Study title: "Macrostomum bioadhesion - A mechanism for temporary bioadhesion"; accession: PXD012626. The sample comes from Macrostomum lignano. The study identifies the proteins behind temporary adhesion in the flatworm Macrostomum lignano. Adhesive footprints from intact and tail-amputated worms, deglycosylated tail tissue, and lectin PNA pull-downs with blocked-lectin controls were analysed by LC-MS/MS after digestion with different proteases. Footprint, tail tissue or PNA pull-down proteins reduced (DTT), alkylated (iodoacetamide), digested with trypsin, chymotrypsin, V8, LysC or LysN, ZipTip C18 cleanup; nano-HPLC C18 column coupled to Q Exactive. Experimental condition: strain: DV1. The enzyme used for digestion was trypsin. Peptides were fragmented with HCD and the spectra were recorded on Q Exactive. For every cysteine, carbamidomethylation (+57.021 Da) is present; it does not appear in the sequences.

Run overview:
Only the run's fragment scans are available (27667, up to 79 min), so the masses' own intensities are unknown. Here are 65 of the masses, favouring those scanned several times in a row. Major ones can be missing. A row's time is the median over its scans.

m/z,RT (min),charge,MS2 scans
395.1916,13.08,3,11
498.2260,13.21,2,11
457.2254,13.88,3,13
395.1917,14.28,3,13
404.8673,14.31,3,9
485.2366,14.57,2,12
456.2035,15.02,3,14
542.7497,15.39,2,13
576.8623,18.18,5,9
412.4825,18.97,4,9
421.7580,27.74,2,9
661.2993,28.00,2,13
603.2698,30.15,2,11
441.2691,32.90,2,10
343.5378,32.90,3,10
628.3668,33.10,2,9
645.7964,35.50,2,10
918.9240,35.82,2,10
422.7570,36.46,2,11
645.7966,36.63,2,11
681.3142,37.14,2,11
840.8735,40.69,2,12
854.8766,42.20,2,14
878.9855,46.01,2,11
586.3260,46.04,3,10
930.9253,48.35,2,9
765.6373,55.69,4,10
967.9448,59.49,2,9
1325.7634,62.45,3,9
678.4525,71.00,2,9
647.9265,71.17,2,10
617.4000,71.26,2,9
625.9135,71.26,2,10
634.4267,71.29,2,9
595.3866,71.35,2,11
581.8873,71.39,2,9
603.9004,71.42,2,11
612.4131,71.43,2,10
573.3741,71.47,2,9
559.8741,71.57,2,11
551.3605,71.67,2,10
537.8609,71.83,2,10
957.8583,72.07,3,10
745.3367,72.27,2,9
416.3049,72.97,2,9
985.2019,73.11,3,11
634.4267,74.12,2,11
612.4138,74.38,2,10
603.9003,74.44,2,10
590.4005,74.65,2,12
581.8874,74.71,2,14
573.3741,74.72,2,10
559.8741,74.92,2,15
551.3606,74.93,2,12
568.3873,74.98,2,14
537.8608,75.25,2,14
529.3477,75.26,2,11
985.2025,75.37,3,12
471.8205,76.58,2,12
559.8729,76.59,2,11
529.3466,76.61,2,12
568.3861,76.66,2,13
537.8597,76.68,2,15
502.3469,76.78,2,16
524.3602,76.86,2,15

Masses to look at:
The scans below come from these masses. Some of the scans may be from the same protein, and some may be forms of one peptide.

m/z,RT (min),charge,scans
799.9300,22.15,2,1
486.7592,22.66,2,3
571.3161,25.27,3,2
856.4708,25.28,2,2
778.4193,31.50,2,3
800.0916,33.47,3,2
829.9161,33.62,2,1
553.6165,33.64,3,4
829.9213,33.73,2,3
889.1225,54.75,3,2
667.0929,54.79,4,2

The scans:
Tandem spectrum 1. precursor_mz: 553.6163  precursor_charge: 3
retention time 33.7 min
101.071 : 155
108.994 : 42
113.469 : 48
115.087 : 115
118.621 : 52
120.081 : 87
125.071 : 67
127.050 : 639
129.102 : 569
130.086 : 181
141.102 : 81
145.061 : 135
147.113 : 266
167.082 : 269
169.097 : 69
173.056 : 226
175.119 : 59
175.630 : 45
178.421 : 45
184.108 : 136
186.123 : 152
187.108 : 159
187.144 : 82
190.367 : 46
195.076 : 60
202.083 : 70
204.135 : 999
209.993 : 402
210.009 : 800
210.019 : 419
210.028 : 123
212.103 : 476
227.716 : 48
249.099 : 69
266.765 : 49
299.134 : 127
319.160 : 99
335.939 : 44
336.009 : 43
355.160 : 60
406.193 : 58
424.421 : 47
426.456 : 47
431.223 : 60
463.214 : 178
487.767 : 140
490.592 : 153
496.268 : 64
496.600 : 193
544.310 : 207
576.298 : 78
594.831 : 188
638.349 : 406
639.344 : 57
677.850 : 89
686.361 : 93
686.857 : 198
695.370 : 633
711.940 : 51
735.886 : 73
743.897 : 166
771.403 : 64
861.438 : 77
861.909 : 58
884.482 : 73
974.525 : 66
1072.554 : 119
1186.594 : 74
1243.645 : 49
Suggested sequence: GDPNSTIIRELGSDGK (very strong)
From: FABP domain-containing protein (A0A1I8IW94)
What each peak is:
204.14  y2
695.37  y13²⁺
129.10  y1-H2O
212.10  int. PN
638.35  y12²⁺
147.11  y1
173.06  b2
544.31  y10²⁺
686.86  y13-NH3²⁺
594.83  y11²⁺
130.09  y1-NH3
463.21  y5
743.90  y14²⁺
187.11  y2-NH3
186.12  y2-H2O
487.77  y9²⁺
184.11  int. PN-CO
145.06  a2
299.13  int. PNS
319.16  y3
686.36  y13-H2O²⁺
576.30  y6
861.44  y8
202.08  int. NS
974.53  y9
496.27  y14³⁺
431.22  y8²⁺
406.19  y4

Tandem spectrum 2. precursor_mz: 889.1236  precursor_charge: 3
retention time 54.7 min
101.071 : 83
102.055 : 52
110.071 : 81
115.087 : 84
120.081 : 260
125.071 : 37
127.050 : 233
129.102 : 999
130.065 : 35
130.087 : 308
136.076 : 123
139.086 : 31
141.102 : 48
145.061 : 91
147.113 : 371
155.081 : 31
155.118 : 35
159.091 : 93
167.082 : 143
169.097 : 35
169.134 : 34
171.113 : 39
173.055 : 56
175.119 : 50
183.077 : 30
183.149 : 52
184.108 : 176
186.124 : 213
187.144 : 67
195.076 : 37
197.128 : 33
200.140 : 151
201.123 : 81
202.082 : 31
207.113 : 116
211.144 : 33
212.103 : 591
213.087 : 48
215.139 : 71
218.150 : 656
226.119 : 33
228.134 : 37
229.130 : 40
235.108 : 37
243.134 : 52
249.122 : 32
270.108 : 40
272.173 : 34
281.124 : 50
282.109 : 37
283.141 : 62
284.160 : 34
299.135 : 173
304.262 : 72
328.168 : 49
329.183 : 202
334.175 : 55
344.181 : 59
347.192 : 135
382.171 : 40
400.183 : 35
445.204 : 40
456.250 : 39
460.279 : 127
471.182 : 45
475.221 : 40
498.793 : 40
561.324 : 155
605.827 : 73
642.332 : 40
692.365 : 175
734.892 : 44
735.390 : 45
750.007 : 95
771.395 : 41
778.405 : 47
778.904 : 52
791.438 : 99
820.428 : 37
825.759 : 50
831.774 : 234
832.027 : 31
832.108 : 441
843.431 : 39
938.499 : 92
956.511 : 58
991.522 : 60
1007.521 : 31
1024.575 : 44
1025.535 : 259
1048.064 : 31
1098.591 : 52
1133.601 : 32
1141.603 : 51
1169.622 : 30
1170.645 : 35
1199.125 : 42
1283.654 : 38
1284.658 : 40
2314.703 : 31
Against scan 1, this peptide measures about 1006.52 Da heavier. Shared peaks include that scan's b2 and y1. Moved by the same mass, divided by the ion's charge: that scan's y12²⁺ to 1141.60 (y21²⁺ here), y14³⁺ to 831.77 (y23³⁺ here).
Suggested sequence: GDPNSTIIRELGSDGKSFVMTLEAK (very strong)
From: FABP domain-containing protein (A0A1I8IW94)
What each peak is:
129.10  y1-H2O
218.15  y2
832.11  y23³⁺ 13C
147.11  y1
130.09  y1-NH3
120.08  imm. F
1025.54  y9
831.77  y23³⁺
329.18  y3-H2O
692.37  y6
299.14  int. PNS
561.32  y5
200.14  y2-H2O
347.19  y3
460.28  y4
791.44  y7
938.50  y8
145.06  a2
201.12  y2-NH3
605.83  y11²⁺
344.18  int. TLE
173.06  b2
334.18  int. SFV
102.06  imm. E
1141.60  y21²⁺
281.12  int. PNS-H2O
471.18  b5
475.22  int. MTLE
270.11  b3
400.18  int. PNST
1007.52  y9-H2O

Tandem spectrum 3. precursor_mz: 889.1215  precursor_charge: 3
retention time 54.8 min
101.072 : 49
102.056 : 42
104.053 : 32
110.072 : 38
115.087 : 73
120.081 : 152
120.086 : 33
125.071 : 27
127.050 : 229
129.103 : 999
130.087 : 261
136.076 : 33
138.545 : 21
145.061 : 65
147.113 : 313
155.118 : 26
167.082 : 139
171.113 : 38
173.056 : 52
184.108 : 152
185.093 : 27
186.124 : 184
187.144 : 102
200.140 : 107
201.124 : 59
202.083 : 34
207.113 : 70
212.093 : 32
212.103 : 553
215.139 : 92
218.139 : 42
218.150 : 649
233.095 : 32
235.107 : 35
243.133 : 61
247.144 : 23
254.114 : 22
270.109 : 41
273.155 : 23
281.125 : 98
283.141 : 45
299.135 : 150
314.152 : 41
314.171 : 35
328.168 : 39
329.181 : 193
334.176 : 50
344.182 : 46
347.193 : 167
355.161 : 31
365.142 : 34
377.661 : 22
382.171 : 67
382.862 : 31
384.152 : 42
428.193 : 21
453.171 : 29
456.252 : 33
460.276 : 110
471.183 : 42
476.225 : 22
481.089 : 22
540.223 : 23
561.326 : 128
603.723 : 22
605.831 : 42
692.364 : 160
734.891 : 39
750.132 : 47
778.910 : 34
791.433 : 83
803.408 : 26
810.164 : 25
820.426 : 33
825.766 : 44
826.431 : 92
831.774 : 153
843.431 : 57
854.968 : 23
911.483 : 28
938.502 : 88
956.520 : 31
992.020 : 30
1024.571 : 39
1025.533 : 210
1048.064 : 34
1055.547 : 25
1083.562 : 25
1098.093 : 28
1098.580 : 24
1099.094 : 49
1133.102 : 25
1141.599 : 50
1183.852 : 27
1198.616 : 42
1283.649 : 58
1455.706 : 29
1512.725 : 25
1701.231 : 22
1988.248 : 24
The same precursor as scan 2 and at about the same time. Recurring here: scan 2's y5, y6, y7, y8, y9, y11²⁺, y21²⁺ and y23³⁺.
Suggested sequence: GDPNSTIIRELGSDGKSFVMTLEAK (very strong)
From: FABP domain-containing protein (A0A1I8IW94)
What each peak is:
129.10  y1-H2O
218.15  y2
147.11  y1
130.09  y1-NH3
1025.53  y9
329.18  y3-H2O
347.19  y3
692.36  y6
831.77  y23³⁺
120.08  imm. F
299.14  int. PNS
561.33  y5
460.28  y4
200.14  y2-H2O
281.13  int. PNS-H2O
938.50  y8
791.43  y7
145.06  a2
201.12  y2-NH3
173.06  b2
1141.60  y21²⁺
334.18  int. SFV
344.18  int. TLE
102.06  imm. E
605.83  y11²⁺
384.15  b4
1198.62  y22²⁺
471.18  b5
270.11  b3
314.17  int. LEA
104.05  imm. M
453.17  b5-H2O
1455.71  b14
1098.09  y20²⁺
1133.10  y21-NH3²⁺
1512.73  b15
273.16  int. GKS

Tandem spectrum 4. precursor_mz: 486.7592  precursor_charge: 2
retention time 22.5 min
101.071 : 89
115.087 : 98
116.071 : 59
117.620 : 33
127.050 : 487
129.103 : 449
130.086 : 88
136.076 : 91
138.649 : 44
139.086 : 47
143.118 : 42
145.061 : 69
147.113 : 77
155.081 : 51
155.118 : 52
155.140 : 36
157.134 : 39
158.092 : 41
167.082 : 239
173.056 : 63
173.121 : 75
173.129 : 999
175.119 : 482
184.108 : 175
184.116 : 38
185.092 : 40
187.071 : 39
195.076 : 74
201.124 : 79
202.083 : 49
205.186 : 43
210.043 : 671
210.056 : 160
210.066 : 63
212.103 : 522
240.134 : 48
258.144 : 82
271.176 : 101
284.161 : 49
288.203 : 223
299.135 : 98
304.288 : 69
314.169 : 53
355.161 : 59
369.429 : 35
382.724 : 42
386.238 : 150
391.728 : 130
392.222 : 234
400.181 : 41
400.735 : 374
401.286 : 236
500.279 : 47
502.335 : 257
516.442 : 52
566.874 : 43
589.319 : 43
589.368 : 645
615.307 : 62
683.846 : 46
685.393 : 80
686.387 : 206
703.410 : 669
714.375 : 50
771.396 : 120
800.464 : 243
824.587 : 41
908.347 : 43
Relative to scan 1, the neutral mass is about 686.32 Da lighter. Shared peaks include scan 1's b2. Moved by the same mass, divided by the ion's charge: scan 1's y8 to 175.12 (y1 here), y9 to 288.20 (y2 here), y14²⁺ to 400.74 (y7²⁺ here).
Suggested sequence: GDPNSTIIR (very strong)
From: FABP domain-containing protein (A0A1I8IW94)
What each peak is:
703.41  y6
589.37  y5
175.12  y1
400.74  y7²⁺
502.34  y4
800.46  y7
401.29  y3
392.22  y7-NH3²⁺
288.20  y2
686.39  y6-NH3
391.73  y7-H2O²⁺
271.18  y2-NH3
299.14  int. PNS
145.06  a2
173.06  b2
400.18  int. PNST
158.09  y1-NH3

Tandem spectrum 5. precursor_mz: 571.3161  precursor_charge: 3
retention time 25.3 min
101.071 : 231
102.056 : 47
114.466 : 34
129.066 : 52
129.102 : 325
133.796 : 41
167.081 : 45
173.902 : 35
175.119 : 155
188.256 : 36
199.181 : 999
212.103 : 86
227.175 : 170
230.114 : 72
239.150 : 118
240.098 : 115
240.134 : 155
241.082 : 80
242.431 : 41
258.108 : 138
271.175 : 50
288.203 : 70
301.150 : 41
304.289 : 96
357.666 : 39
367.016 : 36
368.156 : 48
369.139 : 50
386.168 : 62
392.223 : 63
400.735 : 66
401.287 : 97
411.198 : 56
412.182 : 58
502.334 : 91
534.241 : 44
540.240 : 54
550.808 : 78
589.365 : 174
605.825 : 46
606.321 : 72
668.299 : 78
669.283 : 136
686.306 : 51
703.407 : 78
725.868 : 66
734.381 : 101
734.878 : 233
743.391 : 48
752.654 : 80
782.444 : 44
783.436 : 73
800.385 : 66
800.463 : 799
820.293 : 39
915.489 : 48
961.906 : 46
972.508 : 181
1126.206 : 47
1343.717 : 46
Compared with scan 4, the neutral mass is about 739.42 Da heavier. Shared peaks include scan 4's y1, y2, y3, y4, y5, y6, y7 and y7²⁺.
Suggested sequence: LIQEQKGDPNSTIIR (very strong)
From: FABP domain-containing protein (A0A1I8IW94)
What each peak is:
199.18  a2
800.46  y7
734.88  y13-NH3²⁺
101.07  imm. Q
972.51  y9
589.37  y5
227.18  b2
175.12  y1
258.11  int. QE
240.10  int. QE-H2O
734.38  y13-H2O²⁺
401.29  y3
502.33  y4
212.10  int. PN
550.81  y10²⁺
703.41  y6
783.44  y7-NH3
230.11  int. QE-CO
606.32  y11-NH3²⁺
288.20  y2
400.74  y7²⁺
392.22  y7-NH3²⁺
386.17  int. QEQ
271.18  y2-NH3
915.49  y8
743.39  y13²⁺
368.16  int. QEQ-H2O
102.06  imm. E
605.83  y11-H2O²⁺
301.15  int. KGD

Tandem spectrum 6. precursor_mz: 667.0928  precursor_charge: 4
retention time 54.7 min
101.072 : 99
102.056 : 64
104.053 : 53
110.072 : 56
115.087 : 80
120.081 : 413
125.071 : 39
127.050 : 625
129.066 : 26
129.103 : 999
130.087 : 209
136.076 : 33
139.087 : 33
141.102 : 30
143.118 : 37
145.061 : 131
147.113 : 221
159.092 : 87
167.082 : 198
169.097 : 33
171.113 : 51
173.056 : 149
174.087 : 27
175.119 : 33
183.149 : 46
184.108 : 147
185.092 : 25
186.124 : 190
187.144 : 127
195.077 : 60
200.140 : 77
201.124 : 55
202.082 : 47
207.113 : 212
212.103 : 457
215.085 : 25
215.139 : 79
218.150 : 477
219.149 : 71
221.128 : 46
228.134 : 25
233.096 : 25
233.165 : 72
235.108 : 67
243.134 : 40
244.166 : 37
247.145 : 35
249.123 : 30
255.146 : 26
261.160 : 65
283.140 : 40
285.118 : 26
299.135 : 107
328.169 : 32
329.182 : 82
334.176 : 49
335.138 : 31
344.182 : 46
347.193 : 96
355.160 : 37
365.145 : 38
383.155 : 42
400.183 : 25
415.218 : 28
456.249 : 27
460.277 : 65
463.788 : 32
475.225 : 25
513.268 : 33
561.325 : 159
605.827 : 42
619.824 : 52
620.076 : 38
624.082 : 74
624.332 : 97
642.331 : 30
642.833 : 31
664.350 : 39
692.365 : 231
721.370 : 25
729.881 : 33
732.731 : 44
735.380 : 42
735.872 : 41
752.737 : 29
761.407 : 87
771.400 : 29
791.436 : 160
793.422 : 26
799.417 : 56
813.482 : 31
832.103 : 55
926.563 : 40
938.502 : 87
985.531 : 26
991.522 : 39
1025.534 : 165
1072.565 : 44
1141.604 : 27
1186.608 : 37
The same neutral mass as scan 3, in a different charge state and at about the same time. Recurring here: that scan's y4, y5, y6, y7, y8, y9, y11²⁺ and y21²⁺.
Suggested sequence: GDPNSTIIRELGSDGKSFVMTLEAK (very strong)
From: FABP domain-containing protein (A0A1I8IW94)
What each peak is:
129.10  y1-H2O
218.15  y2
120.08  imm. F
692.37  y6
147.11  y1
130.09  y1-NH3
1025.53  y9
791.44  y7
561.33  y5
173.06  b2
145.06  a2
299.14  int. PNS
624.33  y23⁴⁺ 13C
347.19  y3
761.41  y21³⁺
938.50  y8
329.18  y3-H2O
200.14  y2-H2O
624.08  y23⁴⁺
460.28  y4
102.06  imm. E
799.42  y22³⁺
201.12  y2-NH3
104.05  imm. M
334.18  int. SFV
344.18  int. TLE
605.83  y11²⁺
513.27  y9²⁺
415.22  int. TLEA
1141.60  y21²⁺
475.23  int. MTLE
400.18  int. PNST

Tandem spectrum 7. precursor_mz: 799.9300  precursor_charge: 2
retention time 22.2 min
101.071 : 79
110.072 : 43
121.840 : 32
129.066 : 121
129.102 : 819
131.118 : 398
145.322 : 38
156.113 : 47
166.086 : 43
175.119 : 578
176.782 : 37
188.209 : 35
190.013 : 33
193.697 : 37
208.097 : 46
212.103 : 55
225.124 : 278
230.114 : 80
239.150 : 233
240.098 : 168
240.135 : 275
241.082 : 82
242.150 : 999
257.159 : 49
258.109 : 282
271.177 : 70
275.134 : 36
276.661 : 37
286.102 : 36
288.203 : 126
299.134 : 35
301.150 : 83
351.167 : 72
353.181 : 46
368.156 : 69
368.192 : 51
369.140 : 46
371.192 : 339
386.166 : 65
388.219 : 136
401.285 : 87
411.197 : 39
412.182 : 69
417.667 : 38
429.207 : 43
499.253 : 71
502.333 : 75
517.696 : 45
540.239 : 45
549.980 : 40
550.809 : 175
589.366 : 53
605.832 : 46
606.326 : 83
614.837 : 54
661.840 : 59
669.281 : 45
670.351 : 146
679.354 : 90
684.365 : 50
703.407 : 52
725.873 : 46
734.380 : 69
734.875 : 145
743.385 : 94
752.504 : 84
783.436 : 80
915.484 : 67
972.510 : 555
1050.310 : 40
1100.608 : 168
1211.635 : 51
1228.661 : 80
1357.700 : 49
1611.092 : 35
Against scan 5, this peptide measures about 113.08 Da lighter. The peaks in common include scan 5's y3, y4, y5, y6, y8, y9, y10²⁺ and y13²⁺.
Suggested sequence: IQEQKGDPNSTIIR (very strong)
From: FABP domain-containing protein (A0A1I8IW94)
What each peak is:
242.15  b2
175.12  y1
972.51  y9
371.19  b3
258.11  int. QE
225.12  b2-NH3
550.81  y10²⁺
1100.61  y10
240.10  int. QE-H2O
670.35  y12-H2O²⁺
734.88  y13-NH3²⁺
288.20  y2
743.39  y13²⁺
679.35  y12²⁺
401.29  y3
301.15  int. KGD
606.33  y11-NH3²⁺
230.11  int. QE-CO
783.44  y7-NH3
1228.66  y11
101.07  imm. Q
502.33  y4
499.25  b4
271.18  y2-NH3
734.38  y13-H2O²⁺
368.16  int. QEQ-H2O
915.48  y8
386.17  int. QEQ
212.10  int. PN
614.84  y11²⁺
589.37  y5
703.41  y6
1211.64  y11-NH3
684.37  b6
1357.70  y12
257.16  int. QK
605.83  y11-H2O²⁺
353.18  b3-H2O
429.21  int. QKGD
299.13  int. PNS

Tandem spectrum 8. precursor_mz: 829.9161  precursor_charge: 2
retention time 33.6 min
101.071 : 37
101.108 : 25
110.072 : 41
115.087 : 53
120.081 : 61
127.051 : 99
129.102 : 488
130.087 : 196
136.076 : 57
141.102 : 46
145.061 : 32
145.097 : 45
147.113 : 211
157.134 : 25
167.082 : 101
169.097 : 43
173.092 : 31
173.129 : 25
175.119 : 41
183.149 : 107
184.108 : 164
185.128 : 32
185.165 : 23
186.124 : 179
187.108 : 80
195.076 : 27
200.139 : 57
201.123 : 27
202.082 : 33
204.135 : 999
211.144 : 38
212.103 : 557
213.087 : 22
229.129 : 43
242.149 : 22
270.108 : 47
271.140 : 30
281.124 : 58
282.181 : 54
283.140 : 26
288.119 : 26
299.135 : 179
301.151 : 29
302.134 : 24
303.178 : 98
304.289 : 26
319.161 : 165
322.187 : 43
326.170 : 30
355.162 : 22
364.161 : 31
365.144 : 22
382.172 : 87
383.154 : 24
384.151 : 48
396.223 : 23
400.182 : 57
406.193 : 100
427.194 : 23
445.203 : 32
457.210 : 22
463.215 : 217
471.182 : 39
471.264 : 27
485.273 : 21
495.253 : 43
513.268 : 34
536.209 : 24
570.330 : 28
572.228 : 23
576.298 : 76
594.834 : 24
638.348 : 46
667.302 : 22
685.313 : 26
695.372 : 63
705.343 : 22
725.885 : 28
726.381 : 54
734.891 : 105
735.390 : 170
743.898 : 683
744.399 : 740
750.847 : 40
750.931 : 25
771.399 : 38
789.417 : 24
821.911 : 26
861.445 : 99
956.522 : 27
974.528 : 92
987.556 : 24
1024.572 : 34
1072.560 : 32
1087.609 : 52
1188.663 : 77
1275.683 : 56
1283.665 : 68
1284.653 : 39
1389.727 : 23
Same neutral mass as scan 1, at another charge and at about the same time. Recurring here: that scan's y5, y6, y8, y9, y11²⁺, y12²⁺, y13²⁺ and y14²⁺.
Suggested sequence: GDPNSTIIRELGSDGK (strong)
From: FABP domain-containing protein (A0A1I8IW94)
What each peak is:
204.14  y2
744.40  y14²⁺ 13C
743.90  y14²⁺
212.10  int. PN
129.10  y1-H2O
463.22  y5
147.11  y1
130.09  y1-NH3
186.12  y2-H2O
299.14  int. PNS
735.39  y14-NH3²⁺
319.16  y3
184.11  int. PN-CO
734.89  y14-H2O²⁺
406.19  y4
861.45  y8
974.53  y9
187.11  y2-NH3
1188.66  y11
576.30  y6
695.37  y13²⁺
281.12  int. PNS-H2O
400.18  int. PNST
1275.68  y12
1087.61  y10
384.15  b4
270.11  b3
638.35  y12²⁺
471.18  b5
513.27  int. PNSTI
202.08  int. NS
145.06  a2
445.20  y5-H2O
301.15  y3-H2O
956.52  y9-H2O
685.31  b7
101.11  imm. K
302.13  y3-NH3
594.83  y11²⁺
1389.73  y13
572.23  b6
213.09  int. DP
667.30  b7-H2O
705.34  y7

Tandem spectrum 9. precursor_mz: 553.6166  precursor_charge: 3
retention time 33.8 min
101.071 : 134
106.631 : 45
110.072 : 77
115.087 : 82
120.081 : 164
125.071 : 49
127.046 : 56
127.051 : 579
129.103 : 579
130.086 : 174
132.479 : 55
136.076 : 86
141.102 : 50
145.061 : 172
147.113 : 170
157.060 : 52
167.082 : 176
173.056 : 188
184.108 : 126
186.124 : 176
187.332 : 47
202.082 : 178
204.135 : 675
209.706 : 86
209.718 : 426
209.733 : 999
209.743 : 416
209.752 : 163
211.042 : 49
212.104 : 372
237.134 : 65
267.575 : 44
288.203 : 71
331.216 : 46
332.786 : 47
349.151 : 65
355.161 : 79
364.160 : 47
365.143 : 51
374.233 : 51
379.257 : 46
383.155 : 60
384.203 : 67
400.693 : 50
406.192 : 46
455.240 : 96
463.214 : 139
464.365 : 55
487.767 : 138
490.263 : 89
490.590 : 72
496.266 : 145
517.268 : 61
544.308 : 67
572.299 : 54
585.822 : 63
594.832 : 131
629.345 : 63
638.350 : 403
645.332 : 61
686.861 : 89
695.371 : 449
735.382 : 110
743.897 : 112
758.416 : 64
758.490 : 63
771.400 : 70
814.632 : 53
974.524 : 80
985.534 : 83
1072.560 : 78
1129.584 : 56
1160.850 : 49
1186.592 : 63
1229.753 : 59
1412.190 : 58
Same precursor as scan 1 and at about the same time. Shared peaks include scan 1's y9, y9²⁺, y10²⁺, y11²⁺, y12²⁺, y13²⁺, y14²⁺ and y14³⁺.
Suggested sequence: GDPNSTIIRELGSDGK (very strong)
From: FABP domain-containing protein (A0A1I8IW94)
What each peak is:
204.14  y2
129.10  y1-H2O
695.37  y13²⁺
638.35  y12²⁺
173.06  b2
186.12  y2-H2O
130.09  y1-NH3
145.06  a2
147.11  y1
496.27  y14³⁺
463.21  y5
487.77  y9²⁺
594.83  y11²⁺
743.90  y14²⁺
735.38  y14-NH3²⁺
686.86  y13-NH3²⁺
974.52  y9
544.31  y10²⁺
585.82  y11-H2O²⁺
629.35  y12-H2O²⁺
406.19  y4

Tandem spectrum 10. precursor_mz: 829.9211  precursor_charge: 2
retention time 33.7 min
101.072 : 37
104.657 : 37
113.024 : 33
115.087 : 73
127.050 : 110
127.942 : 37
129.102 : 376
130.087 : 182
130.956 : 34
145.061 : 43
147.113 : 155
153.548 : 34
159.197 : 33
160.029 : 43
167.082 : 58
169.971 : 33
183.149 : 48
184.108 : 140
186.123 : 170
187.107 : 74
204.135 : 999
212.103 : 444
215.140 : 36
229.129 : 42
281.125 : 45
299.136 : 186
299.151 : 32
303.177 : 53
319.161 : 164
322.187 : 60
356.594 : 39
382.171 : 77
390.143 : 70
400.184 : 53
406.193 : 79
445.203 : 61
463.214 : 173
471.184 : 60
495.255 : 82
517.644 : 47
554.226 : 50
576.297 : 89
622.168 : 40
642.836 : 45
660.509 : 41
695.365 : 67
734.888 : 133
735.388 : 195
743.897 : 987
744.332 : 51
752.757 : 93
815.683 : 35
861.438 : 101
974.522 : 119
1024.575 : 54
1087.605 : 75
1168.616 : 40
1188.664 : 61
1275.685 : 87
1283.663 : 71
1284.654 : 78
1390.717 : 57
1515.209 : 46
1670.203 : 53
The same neutral mass as scan 9, in a different charge state and at about the same time. The peaks in common include that scan's y1, y2, y4, y5, y9, y13²⁺ and y14²⁺.
Suggested sequence: GDPNSTIIRELGSDGK (very strong)
From: FABP domain-containing protein (A0A1I8IW94)
What each peak is:
204.14  y2
743.90  y14²⁺
212.10  int. PN
129.10  y1-H2O
735.39  y14-NH3²⁺
299.14  int. PNS
130.09  y1-NH3
463.21  y5
186.12  y2-H2O
319.16  y3
147.11  y1
184.11  int. PN-CO
734.89  y14-H2O²⁺
974.52  y9
861.44  y8
576.30  y6
1275.69  y12
406.19  y4
1087.61  y10
187.11  y2-NH3
695.37  y13²⁺
1188.66  y11
445.20  y5-H2O
471.18  b5
400.18  int. PNST
554.23  b6-H2O
281.13  int. PNS-H2O
145.06  a2
215.14  int. TI

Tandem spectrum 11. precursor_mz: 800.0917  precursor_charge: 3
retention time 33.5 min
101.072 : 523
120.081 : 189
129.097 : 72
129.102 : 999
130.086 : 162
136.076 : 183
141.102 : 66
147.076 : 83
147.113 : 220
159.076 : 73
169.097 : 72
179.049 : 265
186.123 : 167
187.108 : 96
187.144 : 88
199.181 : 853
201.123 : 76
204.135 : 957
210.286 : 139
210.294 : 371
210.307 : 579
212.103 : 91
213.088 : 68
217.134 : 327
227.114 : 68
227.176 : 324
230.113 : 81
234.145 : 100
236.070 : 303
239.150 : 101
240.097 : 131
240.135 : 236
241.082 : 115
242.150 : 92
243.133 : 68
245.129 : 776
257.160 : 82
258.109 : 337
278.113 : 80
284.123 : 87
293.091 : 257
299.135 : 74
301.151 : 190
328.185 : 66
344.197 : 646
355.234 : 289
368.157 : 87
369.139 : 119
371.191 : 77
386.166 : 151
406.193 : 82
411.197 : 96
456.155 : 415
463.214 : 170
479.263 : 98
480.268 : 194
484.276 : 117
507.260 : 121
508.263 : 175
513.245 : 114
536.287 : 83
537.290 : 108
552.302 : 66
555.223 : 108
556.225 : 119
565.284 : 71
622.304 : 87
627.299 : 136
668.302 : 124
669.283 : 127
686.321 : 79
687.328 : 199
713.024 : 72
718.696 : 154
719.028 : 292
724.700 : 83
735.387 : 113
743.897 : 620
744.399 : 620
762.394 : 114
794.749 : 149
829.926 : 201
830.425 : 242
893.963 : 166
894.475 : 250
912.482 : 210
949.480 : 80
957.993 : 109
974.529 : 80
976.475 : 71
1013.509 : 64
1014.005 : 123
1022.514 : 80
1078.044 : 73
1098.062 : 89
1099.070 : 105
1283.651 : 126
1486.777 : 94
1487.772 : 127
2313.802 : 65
Compared with scan 5, the neutral mass is about 686.33 Da heavier. Recurring here: that scan's b2. Moved by the same mass, divided by the ion's charge: scan 5's y2 to 974.53 (y9 here), y7 to 1486.78 (y14 here), y7²⁺ to 743.90 (y14²⁺ here), y10²⁺ to 893.96 (y17²⁺ here).
Suggested sequence: LIQEQKGDPNSTIIRELGSDGK (very strong)
From: FABP domain-containing protein (A0A1I8IW94)
What each peak is:
129.10  y1-H2O
204.14  y2
199.18  a2
744.40  y14²⁺ 13C
743.90  y14²⁺
101.07  imm. Q
227.18  b2
355.23  b3
894.48  b8-H2O
830.43  y16²⁺ 13C
147.11  y1
912.48  b8
829.93  y16²⁺
687.33  y7-H2O
301.15  y3-H2O
463.21  y5
186.12  y2-H2O
893.96  y17²⁺
130.09  y1-NH3
386.17  int. QEQ
1487.77  y14 13C
1014.01  y19-NH3²⁺
484.28  b4
762.39  y21³⁺
735.39  y14-NH3²⁺
957.99  y18²⁺
187.11  y2-NH3
1486.78  y14
1098.06  b20²⁺
368.16  int. QEQ-H2O
724.70  y20³⁺
406.19  y4
949.48  y18-NH3²⁺
974.53  y9
1022.51  y19²⁺
371.19  int. IQE
299.14  int. PNS
1078.04  y20-NH3²⁺
1013.51  y19-H2O²⁺

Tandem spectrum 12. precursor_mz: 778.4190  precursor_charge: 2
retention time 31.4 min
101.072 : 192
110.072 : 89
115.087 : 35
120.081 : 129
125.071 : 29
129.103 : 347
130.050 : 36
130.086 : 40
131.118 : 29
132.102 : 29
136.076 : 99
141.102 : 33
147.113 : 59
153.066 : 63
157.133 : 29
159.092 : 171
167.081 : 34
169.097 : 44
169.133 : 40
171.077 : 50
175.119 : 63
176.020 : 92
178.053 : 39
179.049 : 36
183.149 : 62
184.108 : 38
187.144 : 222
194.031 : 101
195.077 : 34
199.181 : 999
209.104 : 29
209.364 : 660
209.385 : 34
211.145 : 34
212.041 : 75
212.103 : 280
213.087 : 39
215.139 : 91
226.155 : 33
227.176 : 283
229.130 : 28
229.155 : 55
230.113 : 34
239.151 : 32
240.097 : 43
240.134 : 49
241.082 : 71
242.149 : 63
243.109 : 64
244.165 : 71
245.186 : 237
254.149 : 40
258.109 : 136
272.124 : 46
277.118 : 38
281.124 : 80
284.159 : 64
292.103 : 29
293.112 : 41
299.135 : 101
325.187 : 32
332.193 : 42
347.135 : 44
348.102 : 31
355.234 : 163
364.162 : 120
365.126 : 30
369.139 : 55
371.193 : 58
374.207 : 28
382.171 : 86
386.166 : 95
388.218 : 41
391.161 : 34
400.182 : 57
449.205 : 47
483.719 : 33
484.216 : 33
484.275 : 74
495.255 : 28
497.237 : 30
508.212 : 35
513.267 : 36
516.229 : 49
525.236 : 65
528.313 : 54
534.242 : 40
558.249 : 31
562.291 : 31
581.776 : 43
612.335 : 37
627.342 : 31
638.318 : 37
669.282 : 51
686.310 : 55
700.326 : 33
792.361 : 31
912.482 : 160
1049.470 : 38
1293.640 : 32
Against scan 5, this peptide measures about 156.10 Da lighter. The peaks in common include that scan's b2. Moved by the same mass: that scan's y2 to 132.10 (y1 here), y3 to 245.19 (y2 here).
Suggested sequence: LIQEQKGDPNSTII (very strong)
From: FABP domain-containing protein (A0A1I8IW94)
What each peak is:
199.18  a2
227.18  b2
245.19  y2
101.07  imm. Q
355.23  b3
912.48  b8
299.14  int. PNS
386.17  int. QEQ
281.12  int. PNS-H2O
484.28  b4
371.19  int. IQE
400.18  int. PNST
612.34  b5
513.27  int. PNSTI
1293.64  b12-H2O
562.29  b10²⁺
132.10  y1

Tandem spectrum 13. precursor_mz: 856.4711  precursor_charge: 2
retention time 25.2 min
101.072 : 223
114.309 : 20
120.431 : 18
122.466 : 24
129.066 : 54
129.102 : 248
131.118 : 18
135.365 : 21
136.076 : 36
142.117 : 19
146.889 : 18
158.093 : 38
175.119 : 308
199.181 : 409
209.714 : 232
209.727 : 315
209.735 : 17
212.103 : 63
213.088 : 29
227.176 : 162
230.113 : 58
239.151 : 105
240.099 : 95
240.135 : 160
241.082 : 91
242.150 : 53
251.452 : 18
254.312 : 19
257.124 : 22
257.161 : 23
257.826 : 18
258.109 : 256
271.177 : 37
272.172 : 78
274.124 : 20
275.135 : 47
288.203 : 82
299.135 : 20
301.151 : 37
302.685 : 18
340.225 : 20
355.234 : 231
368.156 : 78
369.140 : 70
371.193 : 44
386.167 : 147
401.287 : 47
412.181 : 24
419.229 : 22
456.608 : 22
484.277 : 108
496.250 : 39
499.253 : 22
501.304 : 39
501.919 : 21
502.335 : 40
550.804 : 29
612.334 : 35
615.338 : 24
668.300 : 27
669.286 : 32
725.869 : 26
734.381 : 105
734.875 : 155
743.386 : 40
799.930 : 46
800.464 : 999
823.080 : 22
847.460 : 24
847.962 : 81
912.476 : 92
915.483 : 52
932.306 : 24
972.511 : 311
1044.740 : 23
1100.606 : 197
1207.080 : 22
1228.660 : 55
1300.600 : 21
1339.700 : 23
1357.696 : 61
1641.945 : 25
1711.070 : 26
The same neutral mass as scan 5, in a different charge state and at about the same time. Recurring here: that scan's y2, y3, y4, y7, y8, y9, y10²⁺ and y13²⁺.
Suggested sequence: LIQEQKGDPNSTIIR (very strong)
From: FABP domain-containing protein (A0A1I8IW94)
What each peak is:
800.46  y7
199.18  a2
972.51  y9
175.12  y1
258.11  int. QE
355.23  b3
101.07  imm. Q
1100.61  y10
227.18  b2
734.88  y13-NH3²⁺
386.17  int. QEQ
484.28  b4
734.38  y13-H2O²⁺
240.10  int. QE-H2O
912.48  b8
288.20  y2
847.96  precursor-NH3²⁺
368.16  int. QEQ-H2O
212.10  int. PN
1357.70  y12
230.11  int. QE-CO
1228.66  y11
242.15  int. IQ
915.48  y8
401.29  y3
799.93  y14²⁺
371.19  int. IQE
743.39  y13²⁺
502.34  y4
158.09  y1-NH3
271.18  y2-NH3
301.15  int. KGD
612.33  b5
213.09  int. DP
550.80  y10²⁺
847.46  precursor-H2O²⁺
257.16  int. QK
1339.70  y12-H2O
499.25  int. IQEQ
299.14  int. PNS

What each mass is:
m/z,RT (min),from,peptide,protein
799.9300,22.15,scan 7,IQEQKGDPNSTIIR,FABP domain-containing protein (A0A1I8IW94)
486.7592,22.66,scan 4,GDPNSTIIR,FABP domain-containing protein (A0A1I8IW94)
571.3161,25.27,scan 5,LIQEQKGDPNSTIIR,FABP domain-containing protein (A0A1I8IW94)
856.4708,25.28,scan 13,LIQEQKGDPNSTIIR,FABP domain-containing protein (A0A1I8IW94)
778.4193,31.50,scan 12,LIQEQKGDPNSTII,FABP domain-containing protein (A0A1I8IW94)
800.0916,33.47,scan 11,LIQEQKGDPNSTIIRELGSDGK,FABP domain-containing protein (A0A1I8IW94)
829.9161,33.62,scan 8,GDPNSTIIRELGSDGK,FABP domain-containing protein (A0A1I8IW94)
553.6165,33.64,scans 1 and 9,GDPNSTIIRELGSDGK,FABP domain-containing protein (A0A1I8IW94)
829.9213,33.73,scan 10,GDPNSTIIRELGSDGK,FABP domain-containing protein (A0A1I8IW94)
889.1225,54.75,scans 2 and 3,GDPNSTIIRELGSDGKSFVMTLEAK,FABP domain-containing protein (A0A1I8IW94)
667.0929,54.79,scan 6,GDPNSTIIRELGSDGKSFVMTLEAK,FABP domain-containing protein (A0A1I8IW94)

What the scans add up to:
- Scans 1, 2, 3, 4, 5, 6, 7, 8, 9, 10, 11, 12 and 13: 7 peptides of FABP domain-containing protein (A0A1I8IW94). These scans cover residues 282-312 of its 790 residues.